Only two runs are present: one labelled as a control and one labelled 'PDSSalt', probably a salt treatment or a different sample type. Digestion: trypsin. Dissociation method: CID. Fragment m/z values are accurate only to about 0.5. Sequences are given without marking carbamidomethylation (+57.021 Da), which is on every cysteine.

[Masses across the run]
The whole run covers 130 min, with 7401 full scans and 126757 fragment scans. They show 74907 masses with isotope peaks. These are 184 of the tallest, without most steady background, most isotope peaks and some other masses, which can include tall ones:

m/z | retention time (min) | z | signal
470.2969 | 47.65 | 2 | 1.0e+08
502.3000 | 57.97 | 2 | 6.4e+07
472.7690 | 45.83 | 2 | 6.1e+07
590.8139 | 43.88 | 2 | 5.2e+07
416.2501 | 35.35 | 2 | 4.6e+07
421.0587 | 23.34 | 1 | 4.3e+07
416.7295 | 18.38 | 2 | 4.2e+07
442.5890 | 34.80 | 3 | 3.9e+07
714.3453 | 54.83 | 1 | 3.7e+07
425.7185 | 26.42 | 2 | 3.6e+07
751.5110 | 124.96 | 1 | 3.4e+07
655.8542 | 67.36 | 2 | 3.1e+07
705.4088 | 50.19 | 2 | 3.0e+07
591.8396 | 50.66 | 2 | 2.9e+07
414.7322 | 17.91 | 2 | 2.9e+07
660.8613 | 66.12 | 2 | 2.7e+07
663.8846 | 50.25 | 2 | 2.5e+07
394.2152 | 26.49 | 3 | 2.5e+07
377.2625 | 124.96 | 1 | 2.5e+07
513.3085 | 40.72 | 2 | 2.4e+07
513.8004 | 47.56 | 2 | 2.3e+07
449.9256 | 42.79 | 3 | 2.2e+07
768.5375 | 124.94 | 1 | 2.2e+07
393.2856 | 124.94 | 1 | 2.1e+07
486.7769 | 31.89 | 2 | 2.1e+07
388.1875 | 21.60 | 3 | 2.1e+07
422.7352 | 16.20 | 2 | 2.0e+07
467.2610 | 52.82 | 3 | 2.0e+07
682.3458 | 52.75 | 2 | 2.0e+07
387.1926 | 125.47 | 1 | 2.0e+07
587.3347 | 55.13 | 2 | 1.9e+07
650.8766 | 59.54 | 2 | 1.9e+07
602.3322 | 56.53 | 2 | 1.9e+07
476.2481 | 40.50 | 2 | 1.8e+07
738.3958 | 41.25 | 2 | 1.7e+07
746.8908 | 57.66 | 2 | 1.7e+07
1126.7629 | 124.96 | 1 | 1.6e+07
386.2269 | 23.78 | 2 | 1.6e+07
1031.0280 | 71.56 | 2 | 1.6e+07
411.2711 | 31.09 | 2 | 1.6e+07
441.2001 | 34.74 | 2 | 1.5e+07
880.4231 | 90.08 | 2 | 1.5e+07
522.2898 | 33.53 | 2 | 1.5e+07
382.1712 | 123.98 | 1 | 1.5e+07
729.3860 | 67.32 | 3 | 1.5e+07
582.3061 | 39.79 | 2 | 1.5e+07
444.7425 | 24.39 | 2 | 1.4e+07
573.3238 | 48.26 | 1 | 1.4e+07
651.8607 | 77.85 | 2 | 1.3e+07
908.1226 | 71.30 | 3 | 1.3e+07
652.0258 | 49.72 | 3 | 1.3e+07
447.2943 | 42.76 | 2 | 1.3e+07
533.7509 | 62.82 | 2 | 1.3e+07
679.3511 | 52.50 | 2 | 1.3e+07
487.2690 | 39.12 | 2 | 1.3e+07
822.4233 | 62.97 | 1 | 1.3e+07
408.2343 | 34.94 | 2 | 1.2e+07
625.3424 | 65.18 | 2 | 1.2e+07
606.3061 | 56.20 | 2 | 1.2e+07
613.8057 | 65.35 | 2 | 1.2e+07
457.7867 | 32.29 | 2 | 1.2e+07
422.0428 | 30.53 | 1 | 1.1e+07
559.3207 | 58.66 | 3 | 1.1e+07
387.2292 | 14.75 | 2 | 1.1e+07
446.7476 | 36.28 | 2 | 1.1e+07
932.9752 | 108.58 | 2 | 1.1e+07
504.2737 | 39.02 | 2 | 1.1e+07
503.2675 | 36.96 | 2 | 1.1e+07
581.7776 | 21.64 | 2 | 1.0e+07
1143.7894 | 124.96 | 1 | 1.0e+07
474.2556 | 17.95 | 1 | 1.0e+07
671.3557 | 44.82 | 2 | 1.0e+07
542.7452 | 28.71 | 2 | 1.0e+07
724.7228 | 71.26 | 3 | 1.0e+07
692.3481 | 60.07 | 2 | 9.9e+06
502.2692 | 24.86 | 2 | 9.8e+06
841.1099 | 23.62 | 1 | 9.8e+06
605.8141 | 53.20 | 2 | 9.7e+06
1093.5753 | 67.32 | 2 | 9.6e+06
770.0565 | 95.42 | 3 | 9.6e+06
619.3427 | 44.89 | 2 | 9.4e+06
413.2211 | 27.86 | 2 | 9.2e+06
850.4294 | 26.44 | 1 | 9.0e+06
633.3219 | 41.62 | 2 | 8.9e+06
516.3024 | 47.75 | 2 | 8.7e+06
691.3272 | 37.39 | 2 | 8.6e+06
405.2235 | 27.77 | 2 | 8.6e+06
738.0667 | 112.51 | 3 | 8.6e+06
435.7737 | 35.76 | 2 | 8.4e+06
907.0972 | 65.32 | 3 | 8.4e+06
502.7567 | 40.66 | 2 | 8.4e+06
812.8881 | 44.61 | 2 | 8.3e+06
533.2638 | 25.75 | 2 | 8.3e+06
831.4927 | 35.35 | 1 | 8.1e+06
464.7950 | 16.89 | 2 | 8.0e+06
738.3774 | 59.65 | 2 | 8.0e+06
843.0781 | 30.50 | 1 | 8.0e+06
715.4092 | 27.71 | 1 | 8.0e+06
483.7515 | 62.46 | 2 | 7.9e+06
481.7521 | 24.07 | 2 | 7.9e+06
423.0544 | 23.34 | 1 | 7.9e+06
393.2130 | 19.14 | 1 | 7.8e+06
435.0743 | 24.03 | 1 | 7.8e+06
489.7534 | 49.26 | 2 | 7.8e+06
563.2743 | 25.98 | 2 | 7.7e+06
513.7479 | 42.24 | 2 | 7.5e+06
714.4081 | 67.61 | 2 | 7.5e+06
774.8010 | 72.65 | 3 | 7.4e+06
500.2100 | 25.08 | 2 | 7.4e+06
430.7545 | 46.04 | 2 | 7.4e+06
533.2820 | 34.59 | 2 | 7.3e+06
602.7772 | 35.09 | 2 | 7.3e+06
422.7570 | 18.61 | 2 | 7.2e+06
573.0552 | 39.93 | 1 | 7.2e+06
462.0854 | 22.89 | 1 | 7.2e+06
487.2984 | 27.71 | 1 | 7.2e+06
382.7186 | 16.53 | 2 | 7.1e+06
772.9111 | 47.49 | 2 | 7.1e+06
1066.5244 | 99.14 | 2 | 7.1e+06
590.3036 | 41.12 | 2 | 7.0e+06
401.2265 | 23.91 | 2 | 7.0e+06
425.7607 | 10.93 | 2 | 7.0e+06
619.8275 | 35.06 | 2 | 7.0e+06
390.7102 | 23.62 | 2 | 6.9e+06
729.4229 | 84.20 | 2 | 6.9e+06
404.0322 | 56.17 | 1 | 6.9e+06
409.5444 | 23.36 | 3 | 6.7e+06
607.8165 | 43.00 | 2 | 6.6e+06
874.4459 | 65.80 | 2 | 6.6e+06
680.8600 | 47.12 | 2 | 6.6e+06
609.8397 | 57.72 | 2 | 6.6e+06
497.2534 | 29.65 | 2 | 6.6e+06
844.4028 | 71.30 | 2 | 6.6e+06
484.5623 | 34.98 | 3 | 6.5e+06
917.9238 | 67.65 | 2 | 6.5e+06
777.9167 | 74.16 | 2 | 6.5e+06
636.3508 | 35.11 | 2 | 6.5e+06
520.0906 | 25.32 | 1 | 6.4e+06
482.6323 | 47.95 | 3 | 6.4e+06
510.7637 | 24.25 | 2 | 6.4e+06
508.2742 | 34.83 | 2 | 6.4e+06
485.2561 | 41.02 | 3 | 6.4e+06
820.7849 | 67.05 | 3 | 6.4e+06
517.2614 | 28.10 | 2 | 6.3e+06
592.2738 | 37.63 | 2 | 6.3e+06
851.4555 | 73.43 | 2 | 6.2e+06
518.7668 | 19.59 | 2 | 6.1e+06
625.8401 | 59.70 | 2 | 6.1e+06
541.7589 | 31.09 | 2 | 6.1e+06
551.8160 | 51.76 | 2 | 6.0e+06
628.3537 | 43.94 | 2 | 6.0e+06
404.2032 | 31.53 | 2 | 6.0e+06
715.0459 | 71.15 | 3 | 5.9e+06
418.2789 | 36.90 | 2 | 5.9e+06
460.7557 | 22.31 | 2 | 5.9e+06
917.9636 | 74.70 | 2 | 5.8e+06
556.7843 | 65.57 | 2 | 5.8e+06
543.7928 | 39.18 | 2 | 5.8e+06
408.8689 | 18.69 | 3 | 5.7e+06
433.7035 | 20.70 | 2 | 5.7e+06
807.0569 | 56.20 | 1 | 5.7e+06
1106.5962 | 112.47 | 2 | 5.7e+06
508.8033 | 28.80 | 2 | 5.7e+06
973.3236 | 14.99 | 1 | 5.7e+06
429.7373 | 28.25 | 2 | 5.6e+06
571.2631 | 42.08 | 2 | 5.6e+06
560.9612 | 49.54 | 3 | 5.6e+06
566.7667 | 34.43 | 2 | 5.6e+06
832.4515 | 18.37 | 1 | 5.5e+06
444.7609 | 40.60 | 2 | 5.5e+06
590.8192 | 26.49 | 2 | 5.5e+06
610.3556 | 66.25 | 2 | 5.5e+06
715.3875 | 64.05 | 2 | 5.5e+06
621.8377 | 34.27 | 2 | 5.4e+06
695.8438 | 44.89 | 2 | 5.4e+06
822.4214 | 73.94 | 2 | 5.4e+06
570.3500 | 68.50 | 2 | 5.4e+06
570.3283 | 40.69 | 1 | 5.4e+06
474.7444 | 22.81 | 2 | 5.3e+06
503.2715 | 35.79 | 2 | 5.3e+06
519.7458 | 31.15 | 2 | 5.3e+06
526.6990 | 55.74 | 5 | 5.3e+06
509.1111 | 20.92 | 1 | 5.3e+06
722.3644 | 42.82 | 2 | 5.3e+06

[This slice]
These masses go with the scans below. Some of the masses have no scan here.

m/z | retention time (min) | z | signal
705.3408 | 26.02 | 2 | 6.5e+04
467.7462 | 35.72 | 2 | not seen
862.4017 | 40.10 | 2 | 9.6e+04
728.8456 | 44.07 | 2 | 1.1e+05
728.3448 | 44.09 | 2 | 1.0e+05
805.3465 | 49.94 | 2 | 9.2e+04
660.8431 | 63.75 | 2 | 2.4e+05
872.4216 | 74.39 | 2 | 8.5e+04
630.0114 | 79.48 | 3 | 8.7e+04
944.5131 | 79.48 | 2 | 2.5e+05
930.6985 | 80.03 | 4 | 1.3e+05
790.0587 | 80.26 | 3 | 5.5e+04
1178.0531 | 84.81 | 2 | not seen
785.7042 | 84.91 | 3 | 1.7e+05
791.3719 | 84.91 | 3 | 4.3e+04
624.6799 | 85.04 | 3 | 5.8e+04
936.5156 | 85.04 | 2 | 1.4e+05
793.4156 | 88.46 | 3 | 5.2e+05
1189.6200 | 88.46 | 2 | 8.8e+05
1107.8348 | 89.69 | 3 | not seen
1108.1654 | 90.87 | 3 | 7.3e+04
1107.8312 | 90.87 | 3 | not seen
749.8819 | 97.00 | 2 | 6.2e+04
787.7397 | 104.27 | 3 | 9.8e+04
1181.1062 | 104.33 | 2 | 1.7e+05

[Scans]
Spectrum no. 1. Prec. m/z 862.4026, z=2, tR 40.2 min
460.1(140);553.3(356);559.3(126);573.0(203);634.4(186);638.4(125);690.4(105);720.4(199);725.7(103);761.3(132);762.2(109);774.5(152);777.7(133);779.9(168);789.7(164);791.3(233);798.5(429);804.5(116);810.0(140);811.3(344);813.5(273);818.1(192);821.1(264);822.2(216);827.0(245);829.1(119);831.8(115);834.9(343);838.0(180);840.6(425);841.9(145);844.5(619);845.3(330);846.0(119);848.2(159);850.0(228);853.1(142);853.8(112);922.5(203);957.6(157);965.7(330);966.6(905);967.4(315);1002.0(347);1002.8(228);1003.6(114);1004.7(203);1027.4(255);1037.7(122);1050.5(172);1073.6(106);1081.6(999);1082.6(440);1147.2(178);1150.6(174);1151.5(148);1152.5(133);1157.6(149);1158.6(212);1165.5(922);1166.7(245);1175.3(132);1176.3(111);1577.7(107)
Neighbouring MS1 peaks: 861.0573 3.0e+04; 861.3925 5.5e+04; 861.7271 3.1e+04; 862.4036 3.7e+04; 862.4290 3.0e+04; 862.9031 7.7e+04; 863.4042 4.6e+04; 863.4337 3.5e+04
Assignments:
* 460.1 = b4
* 559.3 = b5
* 720.4 = y6
* 761.3 = y14++
* 774.5 = y7-NH3 or a8
* 791.3 = y7
* 922.5 = y8
* 1050.5 = y10
* 1165.5 = y11
* 1166.7 = y11 iso1
* 1577.7 = b15
Putative peptide: TTEQVN[+0.9840]GAMATCQALK (fairly high)

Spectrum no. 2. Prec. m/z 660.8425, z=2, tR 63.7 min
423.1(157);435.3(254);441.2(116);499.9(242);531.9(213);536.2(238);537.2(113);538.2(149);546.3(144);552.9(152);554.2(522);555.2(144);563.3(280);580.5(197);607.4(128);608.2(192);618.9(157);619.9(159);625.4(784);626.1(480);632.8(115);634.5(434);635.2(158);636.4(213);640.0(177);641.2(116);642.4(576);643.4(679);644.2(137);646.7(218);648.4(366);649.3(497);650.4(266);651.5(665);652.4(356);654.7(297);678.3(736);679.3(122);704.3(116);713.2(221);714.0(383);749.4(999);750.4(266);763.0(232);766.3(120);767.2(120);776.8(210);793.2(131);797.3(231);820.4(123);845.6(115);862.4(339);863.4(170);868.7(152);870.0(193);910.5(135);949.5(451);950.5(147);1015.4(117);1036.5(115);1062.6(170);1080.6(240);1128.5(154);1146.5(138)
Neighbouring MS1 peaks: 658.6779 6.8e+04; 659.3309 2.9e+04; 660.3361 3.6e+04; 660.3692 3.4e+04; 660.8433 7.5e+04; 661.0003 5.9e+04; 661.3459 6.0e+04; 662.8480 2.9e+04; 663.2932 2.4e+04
Assignments:
* 435.3 = y3
* 441.2 = b4-H2O
* 531.9 = y9++
* 563.3 = y4
* 643.4 = b6
* 651.5 = precursor-H2O++
* 678.3 = y5
* 679.3 = y5 iso1
* 749.4 = y6
* 750.4 = y6 iso1
* 862.4 = y7
* 863.4 = y7 iso1
* 949.5 = y8
* 950.5 = y8 iso1
* 1015.4 = b9-H2O
* 1062.6 = y9
* 1128.5 = b10-H2O
* 1146.5 = b10
Putative peptide: EELSLADQFIR (high)

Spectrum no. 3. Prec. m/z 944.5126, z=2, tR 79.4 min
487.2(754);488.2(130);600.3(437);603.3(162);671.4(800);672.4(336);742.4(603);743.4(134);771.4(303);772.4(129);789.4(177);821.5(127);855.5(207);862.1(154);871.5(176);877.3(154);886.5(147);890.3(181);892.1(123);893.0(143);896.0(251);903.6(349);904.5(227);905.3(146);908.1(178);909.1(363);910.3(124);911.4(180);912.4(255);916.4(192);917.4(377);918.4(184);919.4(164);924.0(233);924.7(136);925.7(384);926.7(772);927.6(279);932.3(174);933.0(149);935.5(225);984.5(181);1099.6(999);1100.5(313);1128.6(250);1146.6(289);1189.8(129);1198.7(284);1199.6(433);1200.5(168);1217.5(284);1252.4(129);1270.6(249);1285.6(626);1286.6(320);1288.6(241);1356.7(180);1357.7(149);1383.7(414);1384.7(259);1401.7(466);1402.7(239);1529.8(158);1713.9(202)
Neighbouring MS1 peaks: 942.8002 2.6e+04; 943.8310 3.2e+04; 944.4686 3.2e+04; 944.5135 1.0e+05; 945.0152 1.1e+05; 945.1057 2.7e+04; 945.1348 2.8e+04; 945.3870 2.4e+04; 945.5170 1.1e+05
Assignments:
* 487.2 = y4
* 488.2 = y4 iso1
* 600.3 = y5
* 603.3 = b6
* 671.4 = y6
* 672.4 = y6 iso1
* 742.4 = y7
* 743.4 = y7 iso1
* 771.4 = b8-H2O
* 772.4 = b8-H2O iso1
* 789.4 = b8
* 855.5 = y8
* 886.5 = b9-H2O
* 935.5 = precursor-H2O++
* 984.5 = y9
* 1099.6 = y10
* 1100.5 = y10 iso1
* 1128.6 = b11-H2O
* 1146.6 = b11
* 1198.7 = y11
* 1199.6 = b12-H2O
* 1200.5 = b12-H2O iso1
* 1217.5 = b12
* 1270.6 = b13-H2O
* 1285.6 = y12
* 1286.6 = y12 iso1
* 1288.6 = b13
* 1356.7 = y13
* 1357.7 = y13 iso1
* 1383.7 = b14-H2O
* 1384.7 = b14-H2O iso1
* 1401.7 = b14
* 1402.7 = b14 iso1
* 1529.8 = b15
* 1713.9 = b17
Putative peptide: GTLM[+15.9949]LASVDELAAIQALR (high)

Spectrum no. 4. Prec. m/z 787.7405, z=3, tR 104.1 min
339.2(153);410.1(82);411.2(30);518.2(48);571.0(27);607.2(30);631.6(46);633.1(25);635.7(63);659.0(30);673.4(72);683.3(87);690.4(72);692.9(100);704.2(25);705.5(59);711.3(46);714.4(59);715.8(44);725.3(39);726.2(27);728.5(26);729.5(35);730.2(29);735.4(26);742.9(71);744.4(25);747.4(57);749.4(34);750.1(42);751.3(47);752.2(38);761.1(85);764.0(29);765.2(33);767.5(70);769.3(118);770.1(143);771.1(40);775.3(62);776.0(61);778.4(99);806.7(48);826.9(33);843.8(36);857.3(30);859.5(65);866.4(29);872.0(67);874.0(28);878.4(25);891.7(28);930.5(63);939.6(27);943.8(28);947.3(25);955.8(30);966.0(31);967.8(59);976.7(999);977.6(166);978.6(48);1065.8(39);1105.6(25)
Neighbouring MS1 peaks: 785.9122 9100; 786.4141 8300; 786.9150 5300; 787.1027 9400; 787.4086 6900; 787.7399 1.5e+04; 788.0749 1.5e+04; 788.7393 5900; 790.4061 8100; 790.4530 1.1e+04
Assignments:
* 339.2 = b3
* 410.1 = b4
* 411.2 = b4 iso1
* 518.2 = y4
* 692.9 = y12++
* 749.4 = b7
* 859.5 = y7
* 878.4 = b8
* 930.5 = y8
* 976.7 = y17++
Putative peptide: [-17.0265]-QLNAPLEEVDPEIADIIELEK (high)

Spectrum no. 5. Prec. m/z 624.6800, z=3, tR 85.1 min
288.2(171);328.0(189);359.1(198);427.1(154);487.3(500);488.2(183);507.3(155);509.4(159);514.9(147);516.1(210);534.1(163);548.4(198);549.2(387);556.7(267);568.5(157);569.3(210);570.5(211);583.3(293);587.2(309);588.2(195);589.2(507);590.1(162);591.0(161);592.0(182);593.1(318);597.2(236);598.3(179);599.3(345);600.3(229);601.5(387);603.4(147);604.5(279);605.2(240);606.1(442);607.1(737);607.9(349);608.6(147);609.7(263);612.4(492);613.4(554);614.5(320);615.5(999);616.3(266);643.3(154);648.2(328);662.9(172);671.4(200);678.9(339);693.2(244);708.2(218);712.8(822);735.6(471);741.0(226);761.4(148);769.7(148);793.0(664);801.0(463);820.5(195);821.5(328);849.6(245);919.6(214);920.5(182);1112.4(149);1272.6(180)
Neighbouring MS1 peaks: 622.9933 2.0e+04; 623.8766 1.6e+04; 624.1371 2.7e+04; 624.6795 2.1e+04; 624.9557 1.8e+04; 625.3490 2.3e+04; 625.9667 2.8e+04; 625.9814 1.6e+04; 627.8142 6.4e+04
Compared with scan 3, the neutral mass is about 15.99 Da lighter. Shared peaks include that scan's y4 and y6. Moved by the same mass: scan 3's b6 to 587.2, b13 to 1272.6.
Assignments:
* 288.2 = y2
* 359.1 = y3
* 487.3 = y4
* 488.2 = y4 iso1
* 509.4 = b10++
* 516.1 = b5
* 569.3 = b6-H2O
* 583.3 = y5-NH3
* 587.2 = b6
* 601.5 = b12++
* 643.3 = y12++
* 671.4 = y6
* 678.9 = y13++
* 735.6 = y14++
* 793.0 = b16++
* 801.0 = y15++
* 849.6 = b17++
* 1272.6 = b13
Putative peptide: GTLMLASVDELAAIQALR (high)

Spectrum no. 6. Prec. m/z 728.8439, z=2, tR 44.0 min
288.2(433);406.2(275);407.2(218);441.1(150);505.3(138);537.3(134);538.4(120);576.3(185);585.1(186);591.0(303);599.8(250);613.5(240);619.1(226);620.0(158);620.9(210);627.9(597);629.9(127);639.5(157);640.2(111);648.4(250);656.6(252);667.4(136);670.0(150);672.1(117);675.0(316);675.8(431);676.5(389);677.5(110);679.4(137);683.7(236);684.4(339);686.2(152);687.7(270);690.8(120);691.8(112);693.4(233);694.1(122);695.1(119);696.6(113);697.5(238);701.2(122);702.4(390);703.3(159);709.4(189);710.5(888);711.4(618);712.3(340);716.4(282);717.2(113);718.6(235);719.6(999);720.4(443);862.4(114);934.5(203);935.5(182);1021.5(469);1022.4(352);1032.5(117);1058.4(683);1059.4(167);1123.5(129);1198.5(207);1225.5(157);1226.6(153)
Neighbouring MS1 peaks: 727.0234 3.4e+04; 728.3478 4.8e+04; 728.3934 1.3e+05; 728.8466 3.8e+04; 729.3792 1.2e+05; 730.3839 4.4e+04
Assignments:
* 288.2 = b3
* 406.2 = y3
* 505.3 = y4
* 576.3 = y5
* 613.5 = y12++
* 648.4 = b7-H2O
* 719.6 = precursor-H2O++
* 862.4 = b9-H2O
* 934.5 = y9
* 1021.5 = y10
* 1022.4 = y10 iso1
* 1032.5 = b11-H2O
* 1225.5 = y12
* 1226.6 = y12 iso1
Putative peptide: TEGFSGSDVAVCVK at M+1 (high)

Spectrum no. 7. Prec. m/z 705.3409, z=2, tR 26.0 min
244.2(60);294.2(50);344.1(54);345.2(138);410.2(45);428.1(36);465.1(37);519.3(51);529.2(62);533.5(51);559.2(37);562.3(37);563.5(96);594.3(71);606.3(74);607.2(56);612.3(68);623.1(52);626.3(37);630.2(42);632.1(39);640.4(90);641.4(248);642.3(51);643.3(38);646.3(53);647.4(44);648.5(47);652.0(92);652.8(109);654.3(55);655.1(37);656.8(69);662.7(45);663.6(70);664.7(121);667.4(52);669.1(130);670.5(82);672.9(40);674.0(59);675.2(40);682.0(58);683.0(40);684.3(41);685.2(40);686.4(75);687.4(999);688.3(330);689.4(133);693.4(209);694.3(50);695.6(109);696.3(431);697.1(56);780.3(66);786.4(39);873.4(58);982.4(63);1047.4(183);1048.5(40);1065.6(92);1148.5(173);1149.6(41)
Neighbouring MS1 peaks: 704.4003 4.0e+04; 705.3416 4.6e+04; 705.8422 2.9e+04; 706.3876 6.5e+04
Assignments:
* 244.2 = y2
* 345.2 = y3
* 410.2 = b5-H2O
* 519.3 = y5
* 529.2 = b6
* 606.3 = y6
* 612.3 = b7-H2O
* 630.2 = b7
* 693.4 = y7
* 694.3 = y7 iso1
* 696.3 = precursor-H2O++
* 780.3 = y8
* 786.4 = b9-H2O
* 873.4 = b10-H2O
* 982.4 = y10
* 1047.4 = b12-H2O
* 1048.5 = b12-H2O iso1
* 1065.6 = b12
* 1148.5 = b13-H2O
* 1149.6 = b13-H2O iso1
Putative peptide: [+42.0106]-AAATATTSSSSSTPK (high)

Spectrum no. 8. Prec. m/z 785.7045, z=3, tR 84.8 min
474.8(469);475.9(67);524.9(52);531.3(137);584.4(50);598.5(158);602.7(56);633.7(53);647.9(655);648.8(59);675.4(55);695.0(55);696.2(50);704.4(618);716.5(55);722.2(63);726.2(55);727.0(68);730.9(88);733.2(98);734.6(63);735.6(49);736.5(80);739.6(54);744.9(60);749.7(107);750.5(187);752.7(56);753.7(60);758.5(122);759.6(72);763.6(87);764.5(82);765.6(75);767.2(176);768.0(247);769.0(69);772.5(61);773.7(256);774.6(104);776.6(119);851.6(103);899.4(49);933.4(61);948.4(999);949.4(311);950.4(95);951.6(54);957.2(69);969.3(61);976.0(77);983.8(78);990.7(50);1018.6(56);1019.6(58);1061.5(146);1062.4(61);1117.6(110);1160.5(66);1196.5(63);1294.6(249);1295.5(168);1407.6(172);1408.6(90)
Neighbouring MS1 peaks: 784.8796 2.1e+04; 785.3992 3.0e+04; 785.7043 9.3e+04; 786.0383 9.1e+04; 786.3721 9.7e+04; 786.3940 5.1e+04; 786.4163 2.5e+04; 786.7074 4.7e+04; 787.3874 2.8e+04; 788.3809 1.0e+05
Assignments:
* 474.8 = y8++
* 531.3 = y9++
* 598.5 = b10++
* 647.9 = b11++
* 704.4 = b12++
* 851.6 = y7
* 933.4 = b8-H2O
* 948.4 = y8
* 949.4 = y8 iso1
* 1061.5 = y9
* 1062.4 = y9 iso1
* 1160.5 = y10
* 1294.6 = b11
* 1295.5 = b11 iso1
* 1407.6 = b12
* 1408.6 = b12 iso1
Putative peptide: FLQMSDDNPFVIPEMDSTLR (fairly high)

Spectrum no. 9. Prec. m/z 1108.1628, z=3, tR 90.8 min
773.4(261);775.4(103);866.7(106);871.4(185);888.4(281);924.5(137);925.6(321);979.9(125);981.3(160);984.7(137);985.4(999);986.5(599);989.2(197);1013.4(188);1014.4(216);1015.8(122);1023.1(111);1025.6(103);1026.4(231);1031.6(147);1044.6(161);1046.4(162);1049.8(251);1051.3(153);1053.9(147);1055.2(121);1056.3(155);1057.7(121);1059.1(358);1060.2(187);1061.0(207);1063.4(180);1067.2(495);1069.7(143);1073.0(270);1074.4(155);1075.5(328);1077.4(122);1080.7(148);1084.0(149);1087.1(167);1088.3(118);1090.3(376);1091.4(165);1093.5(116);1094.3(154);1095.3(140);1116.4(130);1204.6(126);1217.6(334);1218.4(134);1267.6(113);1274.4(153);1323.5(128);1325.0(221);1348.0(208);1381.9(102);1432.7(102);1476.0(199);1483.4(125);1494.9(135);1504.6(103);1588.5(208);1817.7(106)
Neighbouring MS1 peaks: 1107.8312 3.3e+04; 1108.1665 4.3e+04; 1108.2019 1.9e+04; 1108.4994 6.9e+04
Assignments:
* 773.4 = y6
* 775.4 = b7
* 866.7 = y15++
* 888.4 = y7 or b8
* 924.5 = y16++
* 985.4 = y8
* 986.5 = y8 iso1
* 1116.4 = y9
* 1217.6 = y22++ or b23++
* 1323.5 = b25++
* 1348.0 = y24++
* 1504.6 = y13
* 1817.7 = b17
Putative peptide: YGNPPVFITEN[+0.9840]GIADVEGDESMPDPLDDWK at M+1 (fairly high)

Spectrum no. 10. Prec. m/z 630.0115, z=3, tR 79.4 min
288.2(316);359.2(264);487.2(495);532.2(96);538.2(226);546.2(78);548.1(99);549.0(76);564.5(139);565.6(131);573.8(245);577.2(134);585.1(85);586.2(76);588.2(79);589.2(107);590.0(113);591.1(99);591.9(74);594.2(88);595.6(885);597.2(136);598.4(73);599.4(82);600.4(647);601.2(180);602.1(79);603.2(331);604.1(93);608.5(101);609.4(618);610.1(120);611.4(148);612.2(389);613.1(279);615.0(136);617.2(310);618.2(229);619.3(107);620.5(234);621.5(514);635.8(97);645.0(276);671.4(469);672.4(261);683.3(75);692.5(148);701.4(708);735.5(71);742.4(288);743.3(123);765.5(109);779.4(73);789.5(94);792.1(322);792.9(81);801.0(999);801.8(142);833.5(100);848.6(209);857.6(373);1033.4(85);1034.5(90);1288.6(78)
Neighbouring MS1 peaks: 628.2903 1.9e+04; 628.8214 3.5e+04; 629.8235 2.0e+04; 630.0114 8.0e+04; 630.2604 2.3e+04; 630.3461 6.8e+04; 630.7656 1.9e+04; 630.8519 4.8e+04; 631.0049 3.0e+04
Same neutral mass as scan 3, in a different charge state and at about the same time. Shared peaks include scan 3's b6, b8, b13, y4, y5, y6 and y7.
Assignments:
* 288.2 = y2
* 359.2 = y3
* 487.2 = y4
* 532.2 = b5
* 573.8 = b11++
* 600.4 = y5
* 601.2 = y5 iso1
* 603.2 = b6
* 604.1 = b6 iso1
* 609.4 = b12++
* 635.8 = b13-H2O++
* 645.0 = b13++
* 671.4 = y6
* 672.4 = y6 iso1
* 692.5 = b14-H2O++
* 701.4 = b14++
* 735.5 = y14++
* 742.4 = y7
* 743.3 = y7 iso1
* 765.5 = b15++
* 789.5 = b8
* 792.1 = b16-H2O++
* 801.0 = b16++
* 848.6 = b17-H2O++
* 857.6 = b17++
* 1033.4 = b10
* 1288.6 = b13
Putative peptide: GTLM[+15.9949]LASVDELAAIQALR (high)

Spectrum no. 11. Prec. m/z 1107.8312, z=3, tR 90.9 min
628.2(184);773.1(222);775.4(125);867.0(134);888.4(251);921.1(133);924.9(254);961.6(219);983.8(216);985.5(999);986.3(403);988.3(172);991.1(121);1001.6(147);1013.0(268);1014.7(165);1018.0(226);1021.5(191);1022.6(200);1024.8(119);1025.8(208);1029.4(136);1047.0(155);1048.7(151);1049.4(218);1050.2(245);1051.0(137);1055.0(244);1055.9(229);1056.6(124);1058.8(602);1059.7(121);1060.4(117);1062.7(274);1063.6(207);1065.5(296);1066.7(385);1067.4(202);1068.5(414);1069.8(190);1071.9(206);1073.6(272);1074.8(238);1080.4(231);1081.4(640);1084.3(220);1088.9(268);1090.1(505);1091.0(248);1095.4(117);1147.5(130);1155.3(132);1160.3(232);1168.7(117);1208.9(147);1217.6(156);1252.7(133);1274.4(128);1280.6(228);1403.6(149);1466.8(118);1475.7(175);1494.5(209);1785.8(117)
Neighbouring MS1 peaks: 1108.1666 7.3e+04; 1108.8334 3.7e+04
Assignments:
* 628.2 = b6
* 775.4 = b7
* 867.0 = y15++
* 888.4 = y7 or b8
* 924.9 = y16++
* 985.5 = y8
* 986.3 = y8 iso1
* 1060.4 = b20++
* 1217.6 = y22++ or b23++
* 1274.4 = y23++
* 1403.6 = b13
* 1494.5 = y27++
Putative peptide: YGNPPVFITEN[+0.9840]GIADVEGDESMPDPLDDWK (low)

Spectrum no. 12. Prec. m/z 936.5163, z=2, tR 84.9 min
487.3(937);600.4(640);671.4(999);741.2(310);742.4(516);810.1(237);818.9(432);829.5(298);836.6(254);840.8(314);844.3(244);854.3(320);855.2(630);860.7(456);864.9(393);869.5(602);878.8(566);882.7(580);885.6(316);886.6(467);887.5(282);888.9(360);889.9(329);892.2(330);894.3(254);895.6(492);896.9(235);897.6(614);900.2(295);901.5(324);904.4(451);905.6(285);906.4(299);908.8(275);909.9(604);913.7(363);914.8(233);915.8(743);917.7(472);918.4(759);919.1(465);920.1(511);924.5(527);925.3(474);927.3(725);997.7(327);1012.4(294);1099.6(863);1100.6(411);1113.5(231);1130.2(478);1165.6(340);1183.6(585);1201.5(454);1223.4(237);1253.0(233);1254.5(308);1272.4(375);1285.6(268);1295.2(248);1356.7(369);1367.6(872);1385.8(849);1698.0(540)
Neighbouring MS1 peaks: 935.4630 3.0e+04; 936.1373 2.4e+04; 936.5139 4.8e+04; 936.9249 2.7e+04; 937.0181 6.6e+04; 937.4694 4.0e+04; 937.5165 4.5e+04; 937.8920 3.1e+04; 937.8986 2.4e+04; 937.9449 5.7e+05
Against scan 3, the neutral mass is about 15.99 Da lighter. The peaks in common include that scan's y4, y5, y6, y7, y10, y12 and y13. Shifted by that mass: scan 3's b12 to 1201.5, b14 to 1385.8, b17 to 1698.0.
Assignments:
* 487.3 = y4
* 600.4 = y5
* 671.4 = y6
* 742.4 = y7
* 927.3 = precursor-H2O++
* 1099.6 = y10
* 1100.6 = y10 iso1
* 1201.5 = b12
* 1285.6 = y12
* 1356.7 = y13
* 1385.8 = b14
* 1698.0 = b17
Putative peptide: GTLMLASVDELAAIQALR (high)

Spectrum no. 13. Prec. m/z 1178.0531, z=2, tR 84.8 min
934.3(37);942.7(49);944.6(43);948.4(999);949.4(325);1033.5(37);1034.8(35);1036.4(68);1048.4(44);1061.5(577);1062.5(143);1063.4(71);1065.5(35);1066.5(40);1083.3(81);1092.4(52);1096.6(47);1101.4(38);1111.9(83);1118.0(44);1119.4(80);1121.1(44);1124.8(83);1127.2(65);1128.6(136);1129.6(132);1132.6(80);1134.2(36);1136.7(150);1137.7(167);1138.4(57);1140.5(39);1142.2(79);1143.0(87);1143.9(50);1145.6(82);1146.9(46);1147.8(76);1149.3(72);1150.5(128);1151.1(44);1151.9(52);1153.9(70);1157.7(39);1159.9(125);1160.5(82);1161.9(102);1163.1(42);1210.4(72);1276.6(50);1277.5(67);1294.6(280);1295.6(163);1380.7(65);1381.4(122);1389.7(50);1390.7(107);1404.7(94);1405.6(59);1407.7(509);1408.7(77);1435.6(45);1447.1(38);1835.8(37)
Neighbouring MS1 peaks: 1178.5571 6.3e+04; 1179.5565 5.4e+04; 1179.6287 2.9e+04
Same neutral mass as scan 8, in a different charge state and at about the same time. Shared peaks include that scan's b11, b12, y8, y9 and y10.
Assignments:
* 934.3 = b8-NH3
* 948.4 = y8
* 949.4 = y8 iso1
* 1048.4 = b9
* 1061.5 = y9
* 1062.5 = y9 iso1
* 1160.5 = y10
* 1276.6 = b11-H2O
* 1277.5 = b11-NH3
* 1294.6 = b11
* 1295.6 = b11 iso1
* 1389.7 = b12-H2O
* 1390.7 = b12-NH3
* 1404.7 = y12
* 1405.6 = y12 iso1
* 1407.7 = b12
* 1408.7 = b12 iso1
* 1835.8 = y16
Putative peptide: FLQMSDDNPFVIPEMDSTLR (fairly high)

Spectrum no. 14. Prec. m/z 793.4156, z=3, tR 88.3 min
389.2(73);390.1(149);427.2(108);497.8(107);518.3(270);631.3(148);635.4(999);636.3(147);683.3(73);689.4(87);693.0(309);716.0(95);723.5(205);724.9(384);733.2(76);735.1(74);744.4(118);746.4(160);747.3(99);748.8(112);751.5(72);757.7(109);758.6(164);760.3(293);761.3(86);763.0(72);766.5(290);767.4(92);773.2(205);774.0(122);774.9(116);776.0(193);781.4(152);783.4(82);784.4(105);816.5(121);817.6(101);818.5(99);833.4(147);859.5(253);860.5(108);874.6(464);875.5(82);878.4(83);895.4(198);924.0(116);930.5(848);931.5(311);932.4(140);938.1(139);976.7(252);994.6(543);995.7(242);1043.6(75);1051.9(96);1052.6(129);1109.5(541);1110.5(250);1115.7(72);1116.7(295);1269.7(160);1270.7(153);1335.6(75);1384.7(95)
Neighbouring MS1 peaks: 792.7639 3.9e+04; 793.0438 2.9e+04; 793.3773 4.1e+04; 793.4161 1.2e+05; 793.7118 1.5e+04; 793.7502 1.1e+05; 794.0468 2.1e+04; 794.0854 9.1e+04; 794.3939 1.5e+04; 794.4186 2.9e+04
Against scan 4, this peptide measures about 17.03 Da heavier. Recurring here: that scan's y4, y7, y8, y12++ and y17++. Shifted by that mass: that scan's b4 to 427.2, b7 to 766.5, b8 to 895.4.
Assignments:
* 389.2 = y3
* 427.2 = b4
* 518.3 = y4
* 631.3 = y5
* 635.4 = y11++
* 693.0 = y12++
* 716.0 = b13-H2O++
* 724.9 = b13++
* 744.4 = y6
* 751.5 = b14-H2O++
* 760.3 = b14++
* 766.5 = b7
* 767.4 = b7 iso1
* 859.5 = y7
* 860.5 = y7 iso1
* 874.6 = b16++
* 878.4 = b8-NH3
* 895.4 = b8
* 930.5 = y8
* 931.5 = y8 iso1
* 976.7 = y17++
* 994.6 = b9
* 1043.6 = y9
* 1109.5 = b10
* 1110.5 = b10 iso1
* 1116.7 = b20++ or y20-H2O++
* 1269.7 = y11
* 1270.7 = y11 iso1
* 1335.6 = b12
* 1384.7 = y12
Putative peptide: QLNAPLEEVDPEIADIIELEK (high)

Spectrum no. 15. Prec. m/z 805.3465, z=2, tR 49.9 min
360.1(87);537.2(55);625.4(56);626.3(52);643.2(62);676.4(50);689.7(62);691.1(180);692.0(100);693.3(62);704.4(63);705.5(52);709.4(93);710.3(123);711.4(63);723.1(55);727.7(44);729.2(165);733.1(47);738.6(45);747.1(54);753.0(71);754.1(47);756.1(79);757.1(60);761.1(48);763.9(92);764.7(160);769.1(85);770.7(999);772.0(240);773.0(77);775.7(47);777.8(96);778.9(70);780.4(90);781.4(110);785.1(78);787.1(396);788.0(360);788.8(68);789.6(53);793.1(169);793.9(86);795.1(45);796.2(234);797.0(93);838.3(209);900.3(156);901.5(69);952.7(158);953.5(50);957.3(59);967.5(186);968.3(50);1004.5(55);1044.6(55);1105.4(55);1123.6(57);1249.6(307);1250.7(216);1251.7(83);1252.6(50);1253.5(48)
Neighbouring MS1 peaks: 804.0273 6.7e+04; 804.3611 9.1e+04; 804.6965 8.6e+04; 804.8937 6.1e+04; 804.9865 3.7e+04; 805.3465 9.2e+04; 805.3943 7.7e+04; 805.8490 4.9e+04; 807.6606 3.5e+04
Assignments:
* 625.4 = b6-H2O
* 643.2 = b6
* 693.3 = y6-NH3
* 710.3 = y6
* 711.4 = y6 iso1
* 781.4 = y7
* 796.2 = precursor-H2O++
* 838.3 = y8
* 900.3 = b9
* 901.5 = b9 iso1
* 957.3 = b10
* 967.5 = y9
* 968.3 = y9 iso1
* 1105.4 = y11-H2O
* 1123.6 = y11
Putative peptide: DIEEGVEGAGFDDEK (high)

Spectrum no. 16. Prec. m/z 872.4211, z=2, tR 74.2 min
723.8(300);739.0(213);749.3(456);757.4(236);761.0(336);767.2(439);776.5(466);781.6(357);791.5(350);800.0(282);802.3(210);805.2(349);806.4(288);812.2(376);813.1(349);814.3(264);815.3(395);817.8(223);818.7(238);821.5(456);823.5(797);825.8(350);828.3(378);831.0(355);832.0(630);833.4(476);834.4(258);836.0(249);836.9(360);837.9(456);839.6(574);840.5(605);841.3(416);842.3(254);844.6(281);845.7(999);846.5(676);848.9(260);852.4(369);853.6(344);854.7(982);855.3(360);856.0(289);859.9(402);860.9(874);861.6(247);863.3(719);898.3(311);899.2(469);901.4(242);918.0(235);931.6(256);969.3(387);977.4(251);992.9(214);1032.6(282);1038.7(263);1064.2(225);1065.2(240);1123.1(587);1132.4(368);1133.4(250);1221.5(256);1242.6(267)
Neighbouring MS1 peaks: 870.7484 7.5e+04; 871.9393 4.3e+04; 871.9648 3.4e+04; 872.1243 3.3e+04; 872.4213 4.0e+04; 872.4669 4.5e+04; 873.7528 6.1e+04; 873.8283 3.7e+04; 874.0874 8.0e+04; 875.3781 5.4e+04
Assignments:
* 757.4 = b8-H2O
* 767.2 = y6
* 836.9 = y15++
* 863.3 = precursor-H2O++
* 898.3 = y7
* 969.3 = y8
* 977.4 = b10
* 1132.4 = y9
* 1133.4 = y9 iso1
Putative peptide: AALTALAYAMNDEFSR (fairly high)

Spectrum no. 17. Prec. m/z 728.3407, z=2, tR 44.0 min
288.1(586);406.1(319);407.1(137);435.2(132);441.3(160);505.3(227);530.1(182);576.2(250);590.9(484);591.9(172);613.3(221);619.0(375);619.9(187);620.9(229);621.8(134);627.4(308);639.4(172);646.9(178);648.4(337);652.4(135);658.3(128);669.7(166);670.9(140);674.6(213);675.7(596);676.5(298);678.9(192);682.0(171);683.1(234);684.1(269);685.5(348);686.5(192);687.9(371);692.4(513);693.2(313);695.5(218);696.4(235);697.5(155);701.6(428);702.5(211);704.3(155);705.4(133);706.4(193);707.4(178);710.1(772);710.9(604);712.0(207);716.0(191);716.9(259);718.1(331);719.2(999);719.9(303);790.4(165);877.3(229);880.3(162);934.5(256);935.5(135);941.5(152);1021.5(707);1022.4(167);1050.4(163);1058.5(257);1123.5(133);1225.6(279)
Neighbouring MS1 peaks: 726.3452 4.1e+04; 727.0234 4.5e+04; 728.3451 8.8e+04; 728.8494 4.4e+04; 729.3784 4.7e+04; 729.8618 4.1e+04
Assignments:
* 288.1 = b3
* 406.1 = y3
* 435.2 = b4
* 505.3 = y4
* 576.2 = y5
* 613.3 = y12++
* 658.3 = y6-NH3
* 719.2 = precursor-H2O++
* 790.4 = y7
* 877.3 = y8
* 880.3 = b9
* 934.5 = y9
* 935.5 = y9 iso1
* 1021.5 = y10
* 1022.4 = y10 iso1
* 1050.4 = b11
* 1225.6 = y12
Putative peptide: TEGFSGSDVAVCVK (high)

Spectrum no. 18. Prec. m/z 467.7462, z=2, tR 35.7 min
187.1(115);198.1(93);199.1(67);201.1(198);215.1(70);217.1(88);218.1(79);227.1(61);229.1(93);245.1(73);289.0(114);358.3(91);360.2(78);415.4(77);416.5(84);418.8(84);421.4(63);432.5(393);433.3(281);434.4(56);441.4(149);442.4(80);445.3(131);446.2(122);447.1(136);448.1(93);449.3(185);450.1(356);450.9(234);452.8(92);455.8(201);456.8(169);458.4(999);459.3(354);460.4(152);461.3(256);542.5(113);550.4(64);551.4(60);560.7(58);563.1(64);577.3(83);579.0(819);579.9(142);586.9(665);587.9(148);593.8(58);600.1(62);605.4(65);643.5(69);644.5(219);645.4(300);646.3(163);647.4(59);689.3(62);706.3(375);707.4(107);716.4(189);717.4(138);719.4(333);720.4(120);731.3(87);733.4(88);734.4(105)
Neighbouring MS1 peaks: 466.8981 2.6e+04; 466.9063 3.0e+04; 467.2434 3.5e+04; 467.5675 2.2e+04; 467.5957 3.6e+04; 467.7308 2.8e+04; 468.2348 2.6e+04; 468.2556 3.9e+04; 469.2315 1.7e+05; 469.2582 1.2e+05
Assignments: -
Putative peptide: no peptide assigned

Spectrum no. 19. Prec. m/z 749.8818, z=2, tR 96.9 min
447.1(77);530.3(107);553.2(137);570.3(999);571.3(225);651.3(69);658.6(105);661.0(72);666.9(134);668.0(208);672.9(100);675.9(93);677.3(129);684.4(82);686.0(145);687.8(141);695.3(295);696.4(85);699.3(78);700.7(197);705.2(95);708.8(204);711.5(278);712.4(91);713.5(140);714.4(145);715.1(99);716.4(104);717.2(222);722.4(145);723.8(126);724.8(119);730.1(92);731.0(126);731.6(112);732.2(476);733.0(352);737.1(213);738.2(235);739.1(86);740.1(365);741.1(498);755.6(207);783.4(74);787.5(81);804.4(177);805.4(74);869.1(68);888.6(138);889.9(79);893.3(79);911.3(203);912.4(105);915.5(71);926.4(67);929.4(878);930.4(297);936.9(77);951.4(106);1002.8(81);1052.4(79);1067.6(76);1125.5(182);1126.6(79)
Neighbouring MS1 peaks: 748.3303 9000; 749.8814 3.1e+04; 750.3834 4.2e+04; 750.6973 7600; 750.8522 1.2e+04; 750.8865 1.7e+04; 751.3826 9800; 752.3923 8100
Assignments:
* 447.1 = b4
* 530.3 = b5-H2O
* 570.3 = y5
* 571.3 = y5 iso1
* 677.3 = b6-H2O
* 695.3 = b6
* 696.4 = b6 iso1
* 699.3 = y6-H2O
* 717.2 = y6
* 741.1 = precursor-H2O++
* 804.4 = y7
* 805.4 = y7 iso1
* 911.3 = b8-H2O
* 912.4 = b8-H2O iso1
* 929.4 = b8
* 930.4 = b8 iso1
* 951.4 = y8
* 1052.4 = y9
* 1125.5 = b10
* 1126.6 = b10 iso1
Putative peptide: ELGFTFSFPVNQL (high)

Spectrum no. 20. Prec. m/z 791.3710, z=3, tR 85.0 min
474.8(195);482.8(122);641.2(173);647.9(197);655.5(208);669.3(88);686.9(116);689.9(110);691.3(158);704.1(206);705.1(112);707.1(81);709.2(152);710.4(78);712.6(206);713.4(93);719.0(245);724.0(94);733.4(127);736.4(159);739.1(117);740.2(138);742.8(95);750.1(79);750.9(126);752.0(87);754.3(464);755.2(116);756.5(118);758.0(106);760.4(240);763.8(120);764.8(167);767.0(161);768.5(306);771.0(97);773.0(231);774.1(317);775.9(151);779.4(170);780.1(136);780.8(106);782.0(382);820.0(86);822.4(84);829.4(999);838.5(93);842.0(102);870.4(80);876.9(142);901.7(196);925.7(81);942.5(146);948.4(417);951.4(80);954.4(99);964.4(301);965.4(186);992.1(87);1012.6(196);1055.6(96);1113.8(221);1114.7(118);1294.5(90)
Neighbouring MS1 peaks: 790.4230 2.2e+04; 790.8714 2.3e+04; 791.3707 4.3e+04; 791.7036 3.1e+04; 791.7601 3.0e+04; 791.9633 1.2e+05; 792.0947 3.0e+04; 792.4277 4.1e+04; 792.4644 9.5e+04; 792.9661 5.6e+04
Assignments:
* 647.9 = b11++
* 948.4 = b16++
* 951.4 = b8
* 964.4 = y8
* 965.4 = y8 iso1
* 992.1 = y17++ or b17++
* 1294.5 = b11
Putative peptide: FLQMSDDNPFVIPEM[+15.9949]DSTLR at M+1 (very low)

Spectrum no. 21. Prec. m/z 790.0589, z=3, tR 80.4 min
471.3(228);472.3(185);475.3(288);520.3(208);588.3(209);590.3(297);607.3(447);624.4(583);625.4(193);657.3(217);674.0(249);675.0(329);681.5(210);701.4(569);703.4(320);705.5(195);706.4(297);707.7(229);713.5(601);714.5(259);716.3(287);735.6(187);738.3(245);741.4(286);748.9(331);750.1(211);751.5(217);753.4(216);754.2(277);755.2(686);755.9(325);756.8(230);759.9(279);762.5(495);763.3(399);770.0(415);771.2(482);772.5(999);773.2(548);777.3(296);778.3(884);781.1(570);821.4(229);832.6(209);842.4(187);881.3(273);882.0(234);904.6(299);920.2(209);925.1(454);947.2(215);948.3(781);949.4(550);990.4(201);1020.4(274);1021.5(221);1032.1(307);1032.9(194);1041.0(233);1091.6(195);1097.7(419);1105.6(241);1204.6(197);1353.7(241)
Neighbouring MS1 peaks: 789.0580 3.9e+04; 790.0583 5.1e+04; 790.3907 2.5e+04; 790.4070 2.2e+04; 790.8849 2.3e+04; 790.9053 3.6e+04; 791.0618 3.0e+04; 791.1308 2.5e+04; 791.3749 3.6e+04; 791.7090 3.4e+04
Assignments:
* 475.3 = y8++
* 520.3 = y4
* 590.3 = y5-NH3
* 607.3 = y5
* 624.4 = b12++
* 675.0 = y12++ or b13++
* 706.4 = y6
* 821.4 = y7
* 881.3 = b17++
* 925.1 = b18++
* 1020.4 = b10 or y9
* 1032.1 = b20-H2O++
* 1041.0 = b20++
* 1097.7 = b21++
Putative peptide: VIACIGDGSFQVTAQDVSTMLR (medium) or VIACIGDGSFQVTAQDVSTMIR (very low)
These differ only by I and L, which have the same mass.

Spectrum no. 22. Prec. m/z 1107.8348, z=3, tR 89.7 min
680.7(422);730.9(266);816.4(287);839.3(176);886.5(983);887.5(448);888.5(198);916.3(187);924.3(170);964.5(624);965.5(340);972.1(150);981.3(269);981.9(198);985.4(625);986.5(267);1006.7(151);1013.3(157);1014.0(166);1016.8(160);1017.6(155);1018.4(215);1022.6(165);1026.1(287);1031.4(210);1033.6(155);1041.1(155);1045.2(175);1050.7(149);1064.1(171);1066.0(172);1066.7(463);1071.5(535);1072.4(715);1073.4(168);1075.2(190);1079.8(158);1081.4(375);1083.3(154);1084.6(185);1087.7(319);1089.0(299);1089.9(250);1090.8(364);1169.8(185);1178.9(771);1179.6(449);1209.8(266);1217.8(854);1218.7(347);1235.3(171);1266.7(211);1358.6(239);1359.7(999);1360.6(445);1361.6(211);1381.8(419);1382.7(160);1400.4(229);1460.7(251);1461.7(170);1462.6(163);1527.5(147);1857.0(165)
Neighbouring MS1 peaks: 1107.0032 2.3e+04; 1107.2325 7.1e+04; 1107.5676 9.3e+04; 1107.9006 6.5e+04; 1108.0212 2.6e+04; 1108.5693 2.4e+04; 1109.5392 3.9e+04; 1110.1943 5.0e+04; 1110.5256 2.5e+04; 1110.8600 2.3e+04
Assignments:
* 924.3 = y16++
* 985.4 = y8
* 986.5 = y8 iso1
* 1016.8 = y18++
* 1045.2 = y19++
* 1050.7 = b20-H2O++
Putative peptide: YGNPPVFITENGIADVEGDESMPDPLDDWK at M+1 (very low) or YGNPPVFITEN[+0.9840]GIADVEGDESMPDPLDDWK (very low)
A deamidated peptide is hard to tell from a heavier isotope of the unmodified one.

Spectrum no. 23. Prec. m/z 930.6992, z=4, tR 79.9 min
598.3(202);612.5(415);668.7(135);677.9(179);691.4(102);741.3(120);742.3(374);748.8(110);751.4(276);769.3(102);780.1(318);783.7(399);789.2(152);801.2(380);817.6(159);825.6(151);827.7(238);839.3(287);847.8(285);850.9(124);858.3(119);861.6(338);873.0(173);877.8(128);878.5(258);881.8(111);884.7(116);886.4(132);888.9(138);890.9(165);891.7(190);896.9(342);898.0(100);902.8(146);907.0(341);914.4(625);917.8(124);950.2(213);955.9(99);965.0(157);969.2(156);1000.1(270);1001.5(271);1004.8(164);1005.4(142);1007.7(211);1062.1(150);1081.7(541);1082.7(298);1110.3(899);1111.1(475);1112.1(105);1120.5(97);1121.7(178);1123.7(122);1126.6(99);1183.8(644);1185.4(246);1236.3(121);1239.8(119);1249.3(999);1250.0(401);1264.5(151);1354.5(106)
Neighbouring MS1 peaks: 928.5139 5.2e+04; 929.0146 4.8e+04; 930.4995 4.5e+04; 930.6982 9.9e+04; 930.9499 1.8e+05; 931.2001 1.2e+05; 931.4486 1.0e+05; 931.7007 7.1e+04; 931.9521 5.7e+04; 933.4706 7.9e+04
Assignments:
* 612.5 = b12++
* 677.9 = b13++
* 751.4 = b14++
* 780.1 = b15++
* 801.2 = y7
* 861.6 = b16++
* 896.9 = b17++
* 914.4 = y8
* 1000.1 = y18++
* 1004.8 = b19++
* 1081.7 = y19++
* 1110.3 = b11 or y20++
* 1183.8 = y21++
* 1249.3 = y22++
* 1354.5 = b13
Putative peptide: RPEEIGAGDQGIMFGYATDETPELMPLTHMLATK (fairly high)

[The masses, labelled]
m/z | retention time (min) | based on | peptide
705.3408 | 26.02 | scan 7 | [+42.0106]-AAATATTSSSSSTPK
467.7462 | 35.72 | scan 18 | no label
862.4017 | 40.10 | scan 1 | TTEQVN[+0.9840]GAMATCQALK
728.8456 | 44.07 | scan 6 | TEGFSGSDVAVCVK at M+1
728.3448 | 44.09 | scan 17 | TEGFSGSDVAVCVK
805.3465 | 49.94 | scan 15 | DIEEGVEGAGFDDEK
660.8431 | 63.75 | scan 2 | EELSLADQFIR
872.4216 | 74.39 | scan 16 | AALTALAYAMNDEFSR
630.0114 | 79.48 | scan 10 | GTLM[+15.9949]LASVDELAAIQALR
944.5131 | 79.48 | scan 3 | GTLM[+15.9949]LASVDELAAIQALR
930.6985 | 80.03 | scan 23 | RPEEIGAGDQGIMFGYATDETPELMPLTHMLATK
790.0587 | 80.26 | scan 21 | VIACIGDGSFQVTAQDVSTMLR (I or L uncertain)
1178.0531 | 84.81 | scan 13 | FLQMSDDNPFVIPEMDSTLR
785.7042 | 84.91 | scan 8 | FLQMSDDNPFVIPEMDSTLR
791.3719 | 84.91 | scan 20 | FLQMSDDNPFVIPEM[+15.9949]DSTLR at M+1 (only a guess)
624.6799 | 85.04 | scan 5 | GTLMLASVDELAAIQALR
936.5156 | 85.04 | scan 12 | GTLMLASVDELAAIQALR
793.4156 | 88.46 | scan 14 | QLNAPLEEVDPEIADIIELEK
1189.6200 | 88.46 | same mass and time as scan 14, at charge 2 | QLNAPLEEVDPEIADIIELEK
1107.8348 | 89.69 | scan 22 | YGNPPVFITENGIADVEGDESMPDPLDDWK at M+1 (only a guess)
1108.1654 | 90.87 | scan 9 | YGNPPVFITEN[+0.9840]GIADVEGDESMPDPLDDWK at M+1
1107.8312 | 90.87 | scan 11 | YGNPPVFITEN[+0.9840]GIADVEGDESMPDPLDDWK (uncertain)
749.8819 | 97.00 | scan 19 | ELGFTFSFPVNQL
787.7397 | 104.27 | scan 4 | [-17.0265]-QLNAPLEEVDPEIADIIELEK
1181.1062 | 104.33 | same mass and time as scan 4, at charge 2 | [-17.0265]-QLNAPLEEVDPEIADIIELEK